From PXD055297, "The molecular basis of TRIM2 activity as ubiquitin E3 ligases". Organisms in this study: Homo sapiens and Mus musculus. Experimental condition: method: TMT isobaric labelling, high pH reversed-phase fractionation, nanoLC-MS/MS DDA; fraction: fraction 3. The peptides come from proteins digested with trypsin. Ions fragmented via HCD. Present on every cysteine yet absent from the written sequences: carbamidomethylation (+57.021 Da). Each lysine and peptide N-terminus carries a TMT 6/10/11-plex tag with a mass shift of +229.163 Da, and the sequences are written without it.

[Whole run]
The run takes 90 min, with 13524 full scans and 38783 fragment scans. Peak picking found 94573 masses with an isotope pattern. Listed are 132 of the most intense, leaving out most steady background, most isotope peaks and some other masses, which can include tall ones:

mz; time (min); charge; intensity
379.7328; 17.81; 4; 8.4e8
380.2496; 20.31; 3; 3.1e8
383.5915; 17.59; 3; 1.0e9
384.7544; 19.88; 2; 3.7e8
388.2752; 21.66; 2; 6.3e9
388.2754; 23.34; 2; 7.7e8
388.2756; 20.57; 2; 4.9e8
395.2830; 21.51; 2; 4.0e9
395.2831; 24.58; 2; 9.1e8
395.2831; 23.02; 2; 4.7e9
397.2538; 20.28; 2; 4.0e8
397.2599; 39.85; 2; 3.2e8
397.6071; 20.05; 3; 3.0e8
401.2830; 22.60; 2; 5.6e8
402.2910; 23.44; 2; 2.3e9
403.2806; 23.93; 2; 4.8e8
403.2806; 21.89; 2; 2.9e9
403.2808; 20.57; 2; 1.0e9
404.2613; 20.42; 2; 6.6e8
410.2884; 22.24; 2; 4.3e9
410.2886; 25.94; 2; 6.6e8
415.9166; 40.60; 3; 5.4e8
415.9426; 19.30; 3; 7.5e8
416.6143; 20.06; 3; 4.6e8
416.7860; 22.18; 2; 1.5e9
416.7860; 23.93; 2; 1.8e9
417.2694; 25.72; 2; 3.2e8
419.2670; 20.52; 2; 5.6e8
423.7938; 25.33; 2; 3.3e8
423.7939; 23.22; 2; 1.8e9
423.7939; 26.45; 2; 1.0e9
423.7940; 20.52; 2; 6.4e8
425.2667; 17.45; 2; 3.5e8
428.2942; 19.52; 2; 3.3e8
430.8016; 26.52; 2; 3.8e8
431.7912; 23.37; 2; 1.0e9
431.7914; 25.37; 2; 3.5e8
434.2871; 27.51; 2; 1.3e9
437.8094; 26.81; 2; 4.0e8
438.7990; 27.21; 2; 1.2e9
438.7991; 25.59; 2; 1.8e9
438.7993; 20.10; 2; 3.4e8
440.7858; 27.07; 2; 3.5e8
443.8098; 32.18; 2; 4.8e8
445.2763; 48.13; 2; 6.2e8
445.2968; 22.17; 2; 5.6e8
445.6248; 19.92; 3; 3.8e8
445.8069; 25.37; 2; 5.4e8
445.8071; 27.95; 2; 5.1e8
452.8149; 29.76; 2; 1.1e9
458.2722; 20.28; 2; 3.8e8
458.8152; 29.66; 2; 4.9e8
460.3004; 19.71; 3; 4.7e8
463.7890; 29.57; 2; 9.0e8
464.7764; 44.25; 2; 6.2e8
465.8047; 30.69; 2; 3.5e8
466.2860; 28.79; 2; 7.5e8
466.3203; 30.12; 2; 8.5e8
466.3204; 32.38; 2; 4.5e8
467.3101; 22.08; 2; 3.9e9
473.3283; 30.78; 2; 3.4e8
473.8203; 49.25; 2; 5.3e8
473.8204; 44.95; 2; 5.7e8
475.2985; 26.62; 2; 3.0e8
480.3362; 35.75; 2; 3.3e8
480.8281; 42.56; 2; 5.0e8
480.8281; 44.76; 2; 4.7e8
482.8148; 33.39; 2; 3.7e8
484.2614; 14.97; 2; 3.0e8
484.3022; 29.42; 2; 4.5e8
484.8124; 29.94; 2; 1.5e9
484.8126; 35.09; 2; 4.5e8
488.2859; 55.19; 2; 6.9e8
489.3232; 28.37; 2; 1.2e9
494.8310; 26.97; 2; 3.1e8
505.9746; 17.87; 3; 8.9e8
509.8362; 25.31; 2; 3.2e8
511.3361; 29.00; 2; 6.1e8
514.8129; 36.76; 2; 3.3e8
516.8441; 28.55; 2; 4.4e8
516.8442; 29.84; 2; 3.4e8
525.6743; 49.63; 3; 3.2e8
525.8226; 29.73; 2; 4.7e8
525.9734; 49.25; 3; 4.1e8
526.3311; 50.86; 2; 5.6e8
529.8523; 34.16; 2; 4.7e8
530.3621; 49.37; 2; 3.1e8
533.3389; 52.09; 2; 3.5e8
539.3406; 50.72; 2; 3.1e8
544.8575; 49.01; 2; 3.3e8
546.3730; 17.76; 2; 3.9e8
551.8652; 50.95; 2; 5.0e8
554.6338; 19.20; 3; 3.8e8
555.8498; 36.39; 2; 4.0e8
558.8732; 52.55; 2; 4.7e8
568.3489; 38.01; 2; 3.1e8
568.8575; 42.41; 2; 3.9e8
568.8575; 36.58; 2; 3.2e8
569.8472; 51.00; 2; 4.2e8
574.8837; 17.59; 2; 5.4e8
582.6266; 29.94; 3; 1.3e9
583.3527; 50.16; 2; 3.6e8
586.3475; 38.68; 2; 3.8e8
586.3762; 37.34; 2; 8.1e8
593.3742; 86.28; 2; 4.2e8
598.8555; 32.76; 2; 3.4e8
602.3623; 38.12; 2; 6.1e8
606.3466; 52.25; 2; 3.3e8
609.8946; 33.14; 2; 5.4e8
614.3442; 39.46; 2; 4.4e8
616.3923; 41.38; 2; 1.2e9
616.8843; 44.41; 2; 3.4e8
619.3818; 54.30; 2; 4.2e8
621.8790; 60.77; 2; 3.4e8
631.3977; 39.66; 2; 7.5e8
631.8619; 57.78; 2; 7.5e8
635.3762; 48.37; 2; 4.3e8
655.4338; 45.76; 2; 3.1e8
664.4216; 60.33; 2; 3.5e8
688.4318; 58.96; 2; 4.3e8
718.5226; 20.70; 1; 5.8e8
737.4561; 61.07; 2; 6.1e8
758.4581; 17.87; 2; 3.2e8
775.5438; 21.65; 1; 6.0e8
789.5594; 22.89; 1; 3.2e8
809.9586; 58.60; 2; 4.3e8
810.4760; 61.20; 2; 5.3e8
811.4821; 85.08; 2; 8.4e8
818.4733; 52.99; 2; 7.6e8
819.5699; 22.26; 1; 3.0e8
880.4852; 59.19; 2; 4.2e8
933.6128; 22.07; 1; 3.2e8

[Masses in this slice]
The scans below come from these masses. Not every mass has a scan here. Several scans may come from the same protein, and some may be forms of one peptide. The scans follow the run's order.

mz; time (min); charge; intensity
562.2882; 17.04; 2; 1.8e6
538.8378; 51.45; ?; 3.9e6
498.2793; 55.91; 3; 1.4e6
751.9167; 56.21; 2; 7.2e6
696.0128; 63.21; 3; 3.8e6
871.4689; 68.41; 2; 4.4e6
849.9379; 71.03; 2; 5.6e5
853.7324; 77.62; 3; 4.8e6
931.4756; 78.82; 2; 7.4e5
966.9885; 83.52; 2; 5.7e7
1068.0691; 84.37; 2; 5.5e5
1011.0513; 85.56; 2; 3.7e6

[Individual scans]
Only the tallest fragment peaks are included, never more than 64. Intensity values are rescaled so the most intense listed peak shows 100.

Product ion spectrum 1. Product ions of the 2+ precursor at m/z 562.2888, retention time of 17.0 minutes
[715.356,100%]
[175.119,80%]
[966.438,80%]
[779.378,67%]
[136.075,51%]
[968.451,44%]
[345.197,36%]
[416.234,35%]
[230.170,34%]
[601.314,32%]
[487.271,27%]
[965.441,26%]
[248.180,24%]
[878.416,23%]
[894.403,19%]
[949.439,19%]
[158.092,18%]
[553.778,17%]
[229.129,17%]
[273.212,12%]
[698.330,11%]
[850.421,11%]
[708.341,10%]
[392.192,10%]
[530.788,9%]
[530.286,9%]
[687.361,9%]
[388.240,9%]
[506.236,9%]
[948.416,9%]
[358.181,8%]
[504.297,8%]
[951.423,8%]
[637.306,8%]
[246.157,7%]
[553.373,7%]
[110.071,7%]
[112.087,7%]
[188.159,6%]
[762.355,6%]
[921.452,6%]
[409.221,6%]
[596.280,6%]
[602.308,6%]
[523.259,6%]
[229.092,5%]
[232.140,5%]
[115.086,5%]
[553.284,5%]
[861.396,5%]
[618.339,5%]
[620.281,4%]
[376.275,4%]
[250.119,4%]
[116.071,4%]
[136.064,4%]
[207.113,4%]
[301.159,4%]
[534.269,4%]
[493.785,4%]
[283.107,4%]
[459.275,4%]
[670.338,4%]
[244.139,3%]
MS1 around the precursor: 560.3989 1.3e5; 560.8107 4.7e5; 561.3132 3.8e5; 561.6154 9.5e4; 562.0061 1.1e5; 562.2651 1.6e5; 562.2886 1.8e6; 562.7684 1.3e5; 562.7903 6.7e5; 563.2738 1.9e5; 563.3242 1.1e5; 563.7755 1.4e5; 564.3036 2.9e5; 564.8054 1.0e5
Assigned peaks:
- y1+ +R, 175.119
- y2+ +A, 246.157
- y3+ +Y, 409.221
- y4+ +N, 523.259
- y5+ +N, 637.306
- y6+ +A, 708.341
- y7+ +A, 779.378
- b1+ +D, 345.197
- b2+ +A, 416.234
- b3+ +A, 487.271
- b4+ +N, 601.314
- b5+ +N, 715.356
- b6+ +Y, 878.416
- y1-NH3+, 158.092
- y2-NH3+, 229.129
- y3-NH3+, 392.192
- y4-NH3+, 506.236
- y5-NH3+, 620.281
- y7-NH3+, 762.355
- b5-NH3+, 698.330
- b6-NH3+, 861.396
- a2+, 388.240
- a3+, 459.275
- a5+, 687.361
- a6+, 850.421
- p-H2O++, 553.284
- p-NH3++, 553.778
- internal NN, 229.092
- immonium R-NH3, 112.087
- immonium Y, 136.075
- tag ion, 230.170
Proposed peptides: {"DAANNYAR": 0.99}

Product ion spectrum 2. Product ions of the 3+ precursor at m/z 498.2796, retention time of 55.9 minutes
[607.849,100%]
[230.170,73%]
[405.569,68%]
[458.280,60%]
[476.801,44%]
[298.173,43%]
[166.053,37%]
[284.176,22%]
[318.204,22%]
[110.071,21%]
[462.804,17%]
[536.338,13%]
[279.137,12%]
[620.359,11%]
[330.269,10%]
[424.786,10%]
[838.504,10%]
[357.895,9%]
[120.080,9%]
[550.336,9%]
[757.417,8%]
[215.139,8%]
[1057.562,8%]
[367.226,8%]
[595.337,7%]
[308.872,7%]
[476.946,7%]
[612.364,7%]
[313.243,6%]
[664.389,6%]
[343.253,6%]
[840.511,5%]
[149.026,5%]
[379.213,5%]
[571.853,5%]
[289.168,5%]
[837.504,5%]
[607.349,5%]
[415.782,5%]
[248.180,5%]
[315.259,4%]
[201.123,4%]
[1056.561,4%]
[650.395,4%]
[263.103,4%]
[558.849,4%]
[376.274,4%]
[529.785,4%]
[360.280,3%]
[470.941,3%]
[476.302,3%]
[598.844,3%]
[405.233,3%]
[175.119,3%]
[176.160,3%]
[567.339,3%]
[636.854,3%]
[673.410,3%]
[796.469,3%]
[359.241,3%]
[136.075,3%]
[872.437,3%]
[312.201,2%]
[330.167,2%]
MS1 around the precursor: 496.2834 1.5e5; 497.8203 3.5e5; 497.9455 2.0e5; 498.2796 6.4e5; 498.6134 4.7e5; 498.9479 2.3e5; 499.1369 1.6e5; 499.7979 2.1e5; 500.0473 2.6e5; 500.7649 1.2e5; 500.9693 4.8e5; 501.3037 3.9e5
Assigned peaks:
- y1+ +M[Oxidation], 166.053
- y2+ +L, 279.137
- b1+ +L, 343.253
- b2+ +D, 458.280
- b3+ +H, 595.337
- b3++, 298.173
- b4++ +K, 476.801
- b5++ +F, 550.336
- b6++ +D, 607.849
- b7++ +L, 664.389
- y2-CH4SO+, 215.139
- y3-CH4SO+, 330.167
- b3-H2O++, 289.168
- b6-H2O++, 598.844
- a1+, 315.259
- a3+, 567.339
- p-CH4SO+++, 476.946
- internal FD, 263.103
- internal KFD, 620.359
- internal DHKF, 757.417
- immonium H, 110.071
- immonium F, 120.080
- tag ion, 230.170
Proposed peptides: {"LDHKFDLM[Oxidation]": 0.99}

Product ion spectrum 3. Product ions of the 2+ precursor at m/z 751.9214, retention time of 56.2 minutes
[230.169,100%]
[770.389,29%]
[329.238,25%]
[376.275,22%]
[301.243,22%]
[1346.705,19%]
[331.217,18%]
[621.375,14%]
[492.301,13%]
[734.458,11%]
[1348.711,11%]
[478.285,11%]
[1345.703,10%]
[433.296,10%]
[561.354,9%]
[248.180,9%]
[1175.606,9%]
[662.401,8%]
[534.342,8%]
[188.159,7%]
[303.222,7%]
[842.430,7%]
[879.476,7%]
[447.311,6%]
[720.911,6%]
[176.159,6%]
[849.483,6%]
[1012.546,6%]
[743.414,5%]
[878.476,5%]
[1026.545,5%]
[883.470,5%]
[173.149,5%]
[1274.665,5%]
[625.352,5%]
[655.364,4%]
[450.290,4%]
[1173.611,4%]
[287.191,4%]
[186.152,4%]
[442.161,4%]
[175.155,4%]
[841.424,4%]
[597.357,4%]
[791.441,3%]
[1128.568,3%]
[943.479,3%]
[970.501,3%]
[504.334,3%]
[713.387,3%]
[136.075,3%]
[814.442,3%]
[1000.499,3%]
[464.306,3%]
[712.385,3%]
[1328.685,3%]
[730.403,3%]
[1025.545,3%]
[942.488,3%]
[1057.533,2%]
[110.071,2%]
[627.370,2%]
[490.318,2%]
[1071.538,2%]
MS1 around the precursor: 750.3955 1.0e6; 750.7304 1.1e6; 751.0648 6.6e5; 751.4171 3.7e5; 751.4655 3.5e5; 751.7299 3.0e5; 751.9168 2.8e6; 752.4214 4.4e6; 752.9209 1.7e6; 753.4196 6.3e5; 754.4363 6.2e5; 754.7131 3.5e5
Assigned peaks:
- y1+ +K, 376.275
- y2+ +G, 433.296
- y3+ +A, 504.334
- y4+ +G, 561.354
- y5+ +T, 662.401
- y6+ +E, 791.441
- y7+ +S, 878.476
- y8+ +F, 1025.545
- b1+ +T, 331.217
- b2+ +F, 478.285
- b3+ +F, 625.352
- b4+ +S, 712.385
- b5+ +E, 841.424
- a1+, 303.222
- a2+, 450.290
- a3+, 597.357
- tag ion, 230.169
Proposed peptides: {"TFFSETGAGK": 0.90}

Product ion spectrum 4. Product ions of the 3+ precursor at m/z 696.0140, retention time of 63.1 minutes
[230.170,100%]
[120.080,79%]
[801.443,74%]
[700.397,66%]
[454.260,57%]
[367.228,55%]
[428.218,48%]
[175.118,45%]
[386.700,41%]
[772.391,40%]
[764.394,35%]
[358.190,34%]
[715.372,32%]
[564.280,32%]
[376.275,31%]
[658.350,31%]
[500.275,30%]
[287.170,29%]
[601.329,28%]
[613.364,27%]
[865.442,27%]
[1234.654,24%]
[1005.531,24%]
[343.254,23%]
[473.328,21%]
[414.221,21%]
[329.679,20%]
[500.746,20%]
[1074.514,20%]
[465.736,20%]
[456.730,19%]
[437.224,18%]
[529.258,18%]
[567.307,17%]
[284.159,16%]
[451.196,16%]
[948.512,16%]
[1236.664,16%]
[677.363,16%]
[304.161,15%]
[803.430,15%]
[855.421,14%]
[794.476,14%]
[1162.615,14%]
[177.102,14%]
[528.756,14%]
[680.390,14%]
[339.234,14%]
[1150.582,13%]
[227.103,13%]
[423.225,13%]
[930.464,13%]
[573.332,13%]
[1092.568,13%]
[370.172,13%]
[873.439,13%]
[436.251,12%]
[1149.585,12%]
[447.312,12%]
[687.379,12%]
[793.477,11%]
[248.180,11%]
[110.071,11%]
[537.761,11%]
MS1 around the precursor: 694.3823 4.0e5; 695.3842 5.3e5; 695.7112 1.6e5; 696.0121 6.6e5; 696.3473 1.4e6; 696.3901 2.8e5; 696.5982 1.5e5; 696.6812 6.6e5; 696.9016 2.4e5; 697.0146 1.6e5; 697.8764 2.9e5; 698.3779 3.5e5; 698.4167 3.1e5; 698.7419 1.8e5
Assigned peaks:
- y1+ +R, 175.118
- y2+ +E, 304.161
- y3+ +M[Oxidation], 451.196
- y4+ +L, 564.280
- y5+ +L, 677.363
- y6+ +S, 764.394
- y7+ +T, 865.442
- b1+ +H, 367.228
- b2+ +S, 454.260
- b3+ +F, 601.329
- b4+ +G, 658.350
- b4++, 329.679
- b5+ +G, 715.372
- b5++, 358.190
- b6+ +G, 772.391
- b6++, 386.700
- b7+ +T, 873.439
- b7++, 437.224
- b8+ +G, 930.464
- b8++, 465.736
- b10+ +SG, 1074.514
- b10++, 537.761
- y5-CH4SO+, 613.364
- y6-CH4SO+, 700.397
- y7-CH4SO+, 801.443
- y8-CH4SO+, 948.512
- y9-CH4SO+, 1005.531
- y10-CH4SO+, 1092.568
- y11-CH4SO+, 1149.585
- b2-H2O+, 436.251
- b7-H2O+, 855.421
- b7-H2O++, 428.218
- b8-H2O++, 456.730
- b10-H2O++, 528.756
- a1+, 339.234
- a3+, 573.332
- a5+, 687.379
- immonium H, 110.071
- immonium F, 120.080
- tag ion, 230.170
- b10-H2O++ M+1, 529.258
- y11-CH4SO+ M+1, 1150.582
Proposed peptides: {"HSFGGGTGSGFTSLLM[Oxidation]ER": 0.99}

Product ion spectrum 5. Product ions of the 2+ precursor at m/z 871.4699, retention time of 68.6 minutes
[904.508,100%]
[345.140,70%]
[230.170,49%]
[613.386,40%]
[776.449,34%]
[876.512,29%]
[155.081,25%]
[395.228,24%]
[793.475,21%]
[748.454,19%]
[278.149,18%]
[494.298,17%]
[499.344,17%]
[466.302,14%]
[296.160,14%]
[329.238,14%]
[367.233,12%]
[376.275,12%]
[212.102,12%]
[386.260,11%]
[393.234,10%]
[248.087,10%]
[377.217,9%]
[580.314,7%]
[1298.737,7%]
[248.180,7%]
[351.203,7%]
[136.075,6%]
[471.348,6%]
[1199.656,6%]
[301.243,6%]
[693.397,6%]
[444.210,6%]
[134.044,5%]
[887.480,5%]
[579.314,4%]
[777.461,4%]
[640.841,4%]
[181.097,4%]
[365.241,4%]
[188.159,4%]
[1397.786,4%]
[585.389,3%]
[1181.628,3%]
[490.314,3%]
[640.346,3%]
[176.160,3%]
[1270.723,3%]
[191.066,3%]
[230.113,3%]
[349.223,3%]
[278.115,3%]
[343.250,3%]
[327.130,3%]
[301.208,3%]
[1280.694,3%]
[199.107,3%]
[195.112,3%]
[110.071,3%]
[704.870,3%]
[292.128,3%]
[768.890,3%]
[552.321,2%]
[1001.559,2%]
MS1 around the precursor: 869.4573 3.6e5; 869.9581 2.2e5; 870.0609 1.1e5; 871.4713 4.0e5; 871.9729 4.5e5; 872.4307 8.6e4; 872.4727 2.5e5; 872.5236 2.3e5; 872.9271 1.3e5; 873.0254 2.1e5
Assigned peaks:
- y1+ +D, 134.044
- y2+ +G, 191.066
- y3+ +G, 248.087
- y4+ +P, 345.140
- y5+ +V, 444.210
- b1+ +V, 329.238
- b2+ +G, 386.260
- b3+ +I, 499.344
- b4+ +N, 613.386
- b5+ +Y, 776.449
- b6+ +Q, 904.508
- b7+ +P, 1001.559
- b9+ +PT, 1199.656
- b10+ +V, 1298.737
- b11+ +V, 1397.786
- y4-H2O+, 327.130
- b6-NH3+, 887.480
- a1+, 301.243
- a3+, 471.348
- a4+, 585.389
- a5+, 748.454
- a6+, 876.512
- internal PG, 155.081
- internal PT-H2O, 181.097
- internal PP, 195.112
- internal PT, 199.107
- internal PGG, 212.102
- internal NY, 278.115
- internal PPT-H2O, 278.149
- internal YQ, 292.128
- internal PPT, 296.160
- internal PPTV, 395.228
- internal PPTVV, 494.298
- immonium Y, 136.075
- tag ion, 230.170
Proposed peptides: {"VGINYQPPTVVPGGD": 0.99}

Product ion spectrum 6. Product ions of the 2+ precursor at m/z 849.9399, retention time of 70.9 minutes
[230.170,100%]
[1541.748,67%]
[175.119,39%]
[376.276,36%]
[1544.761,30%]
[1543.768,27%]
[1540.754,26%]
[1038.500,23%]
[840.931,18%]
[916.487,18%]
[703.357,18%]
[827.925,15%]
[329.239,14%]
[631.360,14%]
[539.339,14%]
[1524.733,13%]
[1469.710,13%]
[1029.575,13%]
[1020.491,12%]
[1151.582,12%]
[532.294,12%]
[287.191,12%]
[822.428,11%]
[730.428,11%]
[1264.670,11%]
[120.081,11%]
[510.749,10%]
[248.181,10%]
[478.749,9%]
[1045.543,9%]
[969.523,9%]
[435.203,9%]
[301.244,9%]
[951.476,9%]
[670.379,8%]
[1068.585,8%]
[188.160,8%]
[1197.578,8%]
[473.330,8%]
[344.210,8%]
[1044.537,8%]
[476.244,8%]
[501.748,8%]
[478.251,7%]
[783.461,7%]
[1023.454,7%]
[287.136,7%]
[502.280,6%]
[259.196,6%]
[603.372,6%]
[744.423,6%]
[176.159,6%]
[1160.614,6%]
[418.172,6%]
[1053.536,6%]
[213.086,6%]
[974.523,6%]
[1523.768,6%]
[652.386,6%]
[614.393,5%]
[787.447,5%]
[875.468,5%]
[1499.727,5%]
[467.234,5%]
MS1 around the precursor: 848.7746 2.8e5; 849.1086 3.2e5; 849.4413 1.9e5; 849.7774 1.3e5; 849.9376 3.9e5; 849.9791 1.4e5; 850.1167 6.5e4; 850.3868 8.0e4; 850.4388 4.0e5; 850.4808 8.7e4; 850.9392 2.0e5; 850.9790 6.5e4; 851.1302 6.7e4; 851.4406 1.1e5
Assigned peaks:
- y1+ +R, 175.119
- y3+ +ME, 435.203
- y9+, 1053.536
- y11+ +GS, 1197.578
- b1+ +G, 287.191
- b2+ +G, 344.210
- b4+ +GT, 502.280
- b7+ +GSG, 703.357
- b9+ +FT, 951.476
- b10+ +S, 1038.500
- b11+ +L, 1151.582
- b12+ +L, 1264.670
- b14+ +ME, 1524.733
- y2-NH3+, 287.136
- y3-NH3+, 418.172
- b10-H2O+, 1020.491
- a1+, 259.196
- p-H2O++, 840.931
- immonium F, 120.081
- tag ion, 230.170
Proposed peptides: {"GGGTGSGFTSLLMER": 0.99}

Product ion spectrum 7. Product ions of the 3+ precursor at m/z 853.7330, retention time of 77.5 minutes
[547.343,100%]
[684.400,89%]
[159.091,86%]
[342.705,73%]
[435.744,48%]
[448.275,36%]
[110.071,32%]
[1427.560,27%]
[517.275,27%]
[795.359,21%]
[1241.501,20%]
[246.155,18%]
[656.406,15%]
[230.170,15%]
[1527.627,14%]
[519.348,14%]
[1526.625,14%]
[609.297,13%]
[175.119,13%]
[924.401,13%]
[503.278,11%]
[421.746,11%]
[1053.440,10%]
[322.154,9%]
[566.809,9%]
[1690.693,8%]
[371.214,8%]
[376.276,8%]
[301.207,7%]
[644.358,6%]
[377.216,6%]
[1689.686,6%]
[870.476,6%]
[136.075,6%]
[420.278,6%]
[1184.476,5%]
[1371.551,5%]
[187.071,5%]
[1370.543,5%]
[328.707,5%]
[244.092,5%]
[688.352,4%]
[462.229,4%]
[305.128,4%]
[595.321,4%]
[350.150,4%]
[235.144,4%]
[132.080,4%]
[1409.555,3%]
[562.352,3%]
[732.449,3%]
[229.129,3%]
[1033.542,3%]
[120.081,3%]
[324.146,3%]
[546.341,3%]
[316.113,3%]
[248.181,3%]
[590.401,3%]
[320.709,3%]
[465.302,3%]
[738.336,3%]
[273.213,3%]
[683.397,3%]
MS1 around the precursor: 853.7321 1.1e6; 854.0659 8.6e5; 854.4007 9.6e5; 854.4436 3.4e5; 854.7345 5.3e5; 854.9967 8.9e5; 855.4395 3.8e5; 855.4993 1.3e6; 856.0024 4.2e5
Assigned peaks:
- y1+ +R, 175.119
- y2+ +A, 246.155
- y4+ +SE, 462.229
- y5+ +F, 609.297
- y6+ +E, 738.336
- y7+ +G, 795.359
- y8+ +E, 924.401
- y9+ +E, 1053.440
- y10+ +M, 1184.476
- y11+ +G, 1241.501
- y12+ +E, 1370.543
- y13+ +G, 1427.560
- y14+ +V, 1526.625
- y15+ +Y, 1689.686
- b1+ +A, 301.207
- b2+ +F, 448.275
- b3+ +V, 547.343
- b4+ +H, 684.400
- b4++, 342.705
- b5+ +W, 870.476
- b5++, 435.744
- b6+ +Y, 1033.542
- b6++, 517.275
- b7++ +V, 566.809
- b8++ +G, 595.321
- b10++ +EG, 688.352
- y2-NH3+, 229.129
- y13-H2O+, 1409.555
- a1+, 273.213
- a2+, 420.278
- a3+, 519.348
- a4+, 656.406
- internal GE, 187.071
- internal GEG, 244.092
- internal EEG, 316.113
- internal WY-CO, 322.154
- internal HW, 324.146
- internal WY, 350.150
- immonium H, 110.071
- immonium F, 120.081
- immonium Y, 136.075
- immonium W, 159.091
- tag ion, 230.170
- y12+ M+1, 1371.551
- y14+ M+1, 1527.627
- y15+ M+1, 1690.693
Proposed peptides: {"AFVHWYVGEGMEEGEFSEAR": 0.99}

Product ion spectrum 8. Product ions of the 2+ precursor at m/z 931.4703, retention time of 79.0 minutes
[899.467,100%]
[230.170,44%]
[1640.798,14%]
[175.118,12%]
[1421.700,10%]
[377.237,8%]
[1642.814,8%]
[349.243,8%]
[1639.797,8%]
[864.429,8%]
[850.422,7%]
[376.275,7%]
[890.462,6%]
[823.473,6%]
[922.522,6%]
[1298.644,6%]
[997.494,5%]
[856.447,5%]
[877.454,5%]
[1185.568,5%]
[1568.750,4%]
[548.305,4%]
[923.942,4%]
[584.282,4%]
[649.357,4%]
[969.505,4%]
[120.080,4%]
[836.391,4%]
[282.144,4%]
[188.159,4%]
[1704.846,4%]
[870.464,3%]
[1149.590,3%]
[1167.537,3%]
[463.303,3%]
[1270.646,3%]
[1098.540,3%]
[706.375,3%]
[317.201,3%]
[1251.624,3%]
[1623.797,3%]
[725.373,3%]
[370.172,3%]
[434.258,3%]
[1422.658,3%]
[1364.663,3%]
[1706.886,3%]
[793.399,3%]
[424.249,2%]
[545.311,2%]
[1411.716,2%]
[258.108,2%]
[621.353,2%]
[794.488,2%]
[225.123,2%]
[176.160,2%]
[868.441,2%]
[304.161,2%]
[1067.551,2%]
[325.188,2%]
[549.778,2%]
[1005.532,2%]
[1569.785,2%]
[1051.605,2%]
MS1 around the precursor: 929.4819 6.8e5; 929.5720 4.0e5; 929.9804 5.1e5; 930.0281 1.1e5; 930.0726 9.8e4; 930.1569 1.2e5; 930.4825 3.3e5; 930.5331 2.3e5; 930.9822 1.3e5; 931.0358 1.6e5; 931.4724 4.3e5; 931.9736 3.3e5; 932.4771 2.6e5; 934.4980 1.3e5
Compared with scan 4, the neutral mass is about 224.09 Da lighter. The peaks in common include scan 4's y1+ and y2+. Moved by the same mass: scan 4's b3+ to 377.237 (b1+ here), b4+ to 434.258 (b2+ here), b6+ to 548.305 (b4+ here), b7+ to 649.357 (b5+ here), b8+ to 706.375 (b6+ here).
Assigned peaks:
- y1+ +R, 175.118
- y2+ +E, 304.161
- b1+ +F, 377.237
- b2+ +G, 434.258
- b4+ +GG, 548.305
- b5+ +T, 649.357
- b6+ +G, 706.375
- b7+ +S, 793.399
- b8+ +G, 850.422
- b9+ +F, 997.494
- b10+ +T, 1098.540
- b11+ +S, 1185.568
- b12+ +L, 1298.644
- b13+ +L, 1411.716
- y9-CH4SO+, 1005.532
- y11-CH4SO+, 1149.590
- y15-CH4SO+, 1421.700
- a1+, 349.243
- a5+, 621.353
- p-CH4SO++, 899.467
- immonium F, 120.080
- tag ion, 230.170
Proposed peptides: {"FGGGTGSGFTSLLM[Oxidation]ER": 0.99}

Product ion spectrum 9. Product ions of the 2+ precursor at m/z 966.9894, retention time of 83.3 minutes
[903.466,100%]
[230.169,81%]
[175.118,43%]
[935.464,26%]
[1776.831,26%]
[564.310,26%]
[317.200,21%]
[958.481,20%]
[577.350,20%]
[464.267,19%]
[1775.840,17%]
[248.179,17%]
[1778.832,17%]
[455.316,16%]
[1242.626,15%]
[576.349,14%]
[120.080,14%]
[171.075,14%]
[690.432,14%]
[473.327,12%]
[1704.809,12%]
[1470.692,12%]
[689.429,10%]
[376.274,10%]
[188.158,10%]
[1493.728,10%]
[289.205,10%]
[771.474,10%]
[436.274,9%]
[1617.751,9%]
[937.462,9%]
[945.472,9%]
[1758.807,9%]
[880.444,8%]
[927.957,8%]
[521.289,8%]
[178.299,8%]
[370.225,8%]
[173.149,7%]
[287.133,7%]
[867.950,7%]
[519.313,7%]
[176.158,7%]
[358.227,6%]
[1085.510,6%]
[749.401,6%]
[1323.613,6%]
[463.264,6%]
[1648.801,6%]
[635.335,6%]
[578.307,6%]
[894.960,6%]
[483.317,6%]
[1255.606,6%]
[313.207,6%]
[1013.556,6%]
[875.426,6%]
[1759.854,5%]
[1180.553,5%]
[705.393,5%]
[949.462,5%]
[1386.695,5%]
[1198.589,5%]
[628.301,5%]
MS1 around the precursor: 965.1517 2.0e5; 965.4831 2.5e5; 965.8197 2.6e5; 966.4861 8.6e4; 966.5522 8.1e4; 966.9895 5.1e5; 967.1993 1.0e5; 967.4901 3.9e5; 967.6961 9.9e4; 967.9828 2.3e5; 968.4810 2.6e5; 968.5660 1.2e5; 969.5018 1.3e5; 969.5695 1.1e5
Relative to scan 6, this peptide measures about 234.10 Da heavier. Recurring here: that scan's y1+. Moved by the same mass: scan 6's b1+ to 521.289 (b3+ here), b2+ to 578.307 (b4+ here), b7+ to 937.462 (b9+ here).
Assigned peaks:
- y1+ +R, 175.118
- b1+ +S, 317.200
- b2+ +F, 464.267
- b3+ +G, 521.289
- b4+ +G, 578.307
- b5+ +G, 635.335
- b8+ +TGS, 880.444
- b9+ +G, 937.462
- y2-NH3+, 287.133
- y11-NH3+, 1180.553
- a1+, 289.205
- a2+, 436.274
- p-NH3++, 958.481
- immonium F, 120.080
- tag ion, 230.169
Proposed peptides: {"SFGGGTGSGFTSLLMER": 0.99}

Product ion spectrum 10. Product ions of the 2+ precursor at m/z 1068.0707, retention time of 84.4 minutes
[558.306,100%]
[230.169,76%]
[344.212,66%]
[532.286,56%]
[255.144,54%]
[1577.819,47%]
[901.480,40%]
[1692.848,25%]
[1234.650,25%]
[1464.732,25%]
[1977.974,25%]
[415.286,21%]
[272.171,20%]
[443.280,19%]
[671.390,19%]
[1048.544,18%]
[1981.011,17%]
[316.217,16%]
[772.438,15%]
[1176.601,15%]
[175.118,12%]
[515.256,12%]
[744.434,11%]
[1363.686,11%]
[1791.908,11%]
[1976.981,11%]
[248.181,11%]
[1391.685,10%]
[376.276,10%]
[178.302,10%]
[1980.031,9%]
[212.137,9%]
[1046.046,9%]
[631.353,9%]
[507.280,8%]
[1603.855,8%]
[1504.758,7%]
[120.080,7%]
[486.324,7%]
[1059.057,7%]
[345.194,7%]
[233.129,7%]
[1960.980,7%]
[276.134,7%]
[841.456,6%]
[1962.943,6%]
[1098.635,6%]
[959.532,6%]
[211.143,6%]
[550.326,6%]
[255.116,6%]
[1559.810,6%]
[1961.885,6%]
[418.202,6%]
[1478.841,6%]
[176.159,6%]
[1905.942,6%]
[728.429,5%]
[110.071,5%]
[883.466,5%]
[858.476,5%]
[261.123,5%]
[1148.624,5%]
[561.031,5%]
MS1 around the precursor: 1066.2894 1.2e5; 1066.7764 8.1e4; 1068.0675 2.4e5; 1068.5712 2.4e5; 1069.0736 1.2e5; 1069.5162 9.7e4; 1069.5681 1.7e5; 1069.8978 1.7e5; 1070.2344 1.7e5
Assigned peaks:
- y1+ +R, 175.118
- y2+ +P, 272.171
- y4+ +PY, 532.286
- y5+ +V, 631.353
- y6+ +L, 744.434
- y7+ +N, 858.476
- y8+ +T, 959.532
- y10+ +FQ, 1234.650
- y11+ +E, 1363.686
- y12+ +T, 1464.732
- y13+ +L, 1577.819
- y14+ +D, 1692.848
- y15+ +V, 1791.908
- b1+ +N, 344.212
- b2+ +V, 443.280
- b3+ +D, 558.306
- b4+ +L, 671.390
- b5+ +T, 772.438
- b6+ +E, 901.480
- b7+ +F, 1048.544
- b8+ +Q, 1176.601
- b10+ +TN, 1391.685
- b11+ +L, 1504.758
- b12+ +V, 1603.855
- b15+ +PYP, 1960.980
- y2-NH3+, 255.144
- y3-NH3+, 418.202
- y4-NH3+, 515.256
- y7-NH3+, 841.456
- y13-H2O+, 1559.810
- b6-H2O+, 883.466
- a1+, 316.217
- a2+, 415.286
- p-H2O++, 1059.057
- internal PY-CO, 233.129
- internal PY, 261.123
- internal FQ, 276.134
- immonium F, 120.080
- tag ion, 230.169
Proposed peptides: {"NVDLTEFQTNLVPYPR": 0.99}

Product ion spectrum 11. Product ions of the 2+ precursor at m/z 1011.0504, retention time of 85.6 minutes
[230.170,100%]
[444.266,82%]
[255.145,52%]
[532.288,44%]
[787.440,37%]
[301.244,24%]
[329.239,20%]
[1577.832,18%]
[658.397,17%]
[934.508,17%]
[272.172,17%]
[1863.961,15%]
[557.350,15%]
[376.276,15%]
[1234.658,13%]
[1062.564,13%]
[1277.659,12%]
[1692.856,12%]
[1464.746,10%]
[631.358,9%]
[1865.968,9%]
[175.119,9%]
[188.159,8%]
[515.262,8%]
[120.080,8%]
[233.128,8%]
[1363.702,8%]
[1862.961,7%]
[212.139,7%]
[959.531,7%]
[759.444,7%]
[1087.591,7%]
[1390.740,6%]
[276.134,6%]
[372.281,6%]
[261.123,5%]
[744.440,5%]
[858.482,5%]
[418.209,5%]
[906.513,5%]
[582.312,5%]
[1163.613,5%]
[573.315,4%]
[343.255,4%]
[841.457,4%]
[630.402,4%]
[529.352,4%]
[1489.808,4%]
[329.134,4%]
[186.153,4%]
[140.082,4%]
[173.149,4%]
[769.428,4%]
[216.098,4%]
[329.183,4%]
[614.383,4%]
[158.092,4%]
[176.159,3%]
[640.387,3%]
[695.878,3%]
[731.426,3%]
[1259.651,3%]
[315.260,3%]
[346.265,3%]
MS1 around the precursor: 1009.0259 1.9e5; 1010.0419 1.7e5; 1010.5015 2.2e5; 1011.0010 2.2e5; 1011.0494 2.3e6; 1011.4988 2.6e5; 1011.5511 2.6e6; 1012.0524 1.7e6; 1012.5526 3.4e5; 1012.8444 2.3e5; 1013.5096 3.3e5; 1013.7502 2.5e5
Against scan 10, this peptide measures about 114.04 Da lighter. Shared peaks include that scan's y6+, y7+, y8+, y10+, y11+, y12+, y13+ and y14+. Shifted by that mass: that scan's b2+ to 329.239 (b1+ here), b3+ to 444.266 (b2+ here), b4+ to 557.350 (b3+ here), b5+ to 658.397 (b4+ here), b6+ to 787.440 (b5+ here).
Assigned peaks:
- y1+ +R, 175.119
- y2+ +P, 272.172
- y4+ +PY, 532.288
- y5+ +V, 631.358
- y6+ +L, 744.440
- y7+ +N, 858.482
- y8+ +T, 959.531
- y9+ +Q, 1087.591
- y10+ +F, 1234.658
- y11+ +E, 1363.702
- y12+ +T, 1464.746
- y13+ +L, 1577.832
- y14+ +D, 1692.856
- b1+ +V, 329.239
- b2+ +D, 444.266
- b3+ +L, 557.350
- b4+ +T, 658.397
- b5+ +E, 787.440
- b6+ +F, 934.508
- b7+ +Q, 1062.564
- b8+ +T, 1163.613
- b9+ +N, 1277.659
- b10+ +L, 1390.740
- b11+ +V, 1489.808
- y1-NH3+, 158.092
- y2-NH3+, 255.145
- y3-NH3+, 418.209
- y4-NH3+, 515.262
- y7-NH3+, 841.457
- b4-H2O+, 640.387
- b5-H2O+, 769.428
- b9-H2O+, 1259.651
- a1+, 301.244
- a3+, 529.352
- a4+, 630.402
- a5+, 759.444
- a6+, 906.513
- internal TN, 216.098
- internal PY-CO, 233.128
- internal PY, 261.123
- internal FQ, 276.134
- internal TNL, 329.183
- immonium F, 120.080
- tag ion, 230.170
Proposed peptides: {"VDLTEFQTNLVPYPR": 0.99}

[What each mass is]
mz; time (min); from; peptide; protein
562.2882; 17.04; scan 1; DAANNYAR; Tuba1a (or a close relative)
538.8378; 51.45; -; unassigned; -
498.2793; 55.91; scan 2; LDHKFDLM[Oxidation]; Tuba1a (or a close relative)
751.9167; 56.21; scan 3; TFFSETGAGK; Tuba1a (or a close relative)
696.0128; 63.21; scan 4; HSFGGGTGSGFTSLLM[Oxidation]ER; Tuba1a (or a close relative)
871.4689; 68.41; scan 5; VGINYQPPTVVPGGD; Tuba1a (or a close relative)
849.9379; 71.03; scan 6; GGGTGSGFTSLLMER; Tuba1a (or a close relative)
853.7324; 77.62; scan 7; AFVHWYVGEGMEEGEFSEAR; Tuba1a (or a close relative)
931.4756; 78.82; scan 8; FGGGTGSGFTSLLM[Oxidation]ER; Tuba1a (or a close relative)
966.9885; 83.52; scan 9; SFGGGTGSGFTSLLMER; Tuba1a (or a close relative)
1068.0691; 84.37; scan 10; NVDLTEFQTNLVPYPR; Tuba1a (or a close relative)
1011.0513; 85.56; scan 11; VDLTEFQTNLVPYPR; Tuba1a (or a close relative)

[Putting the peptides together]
- Scans 1, 2, 3, 4, 5, 6, 7, 8, 9, 10 and 11: 11 peptides of Tubulin alpha-1A chain (Tuba1a, P68369). These scans cover residues 51-60, 98-105, 139-156, 249-264, 353-367, 391-398 and 403-422 of its 451 residues. Each could also come from a close relative.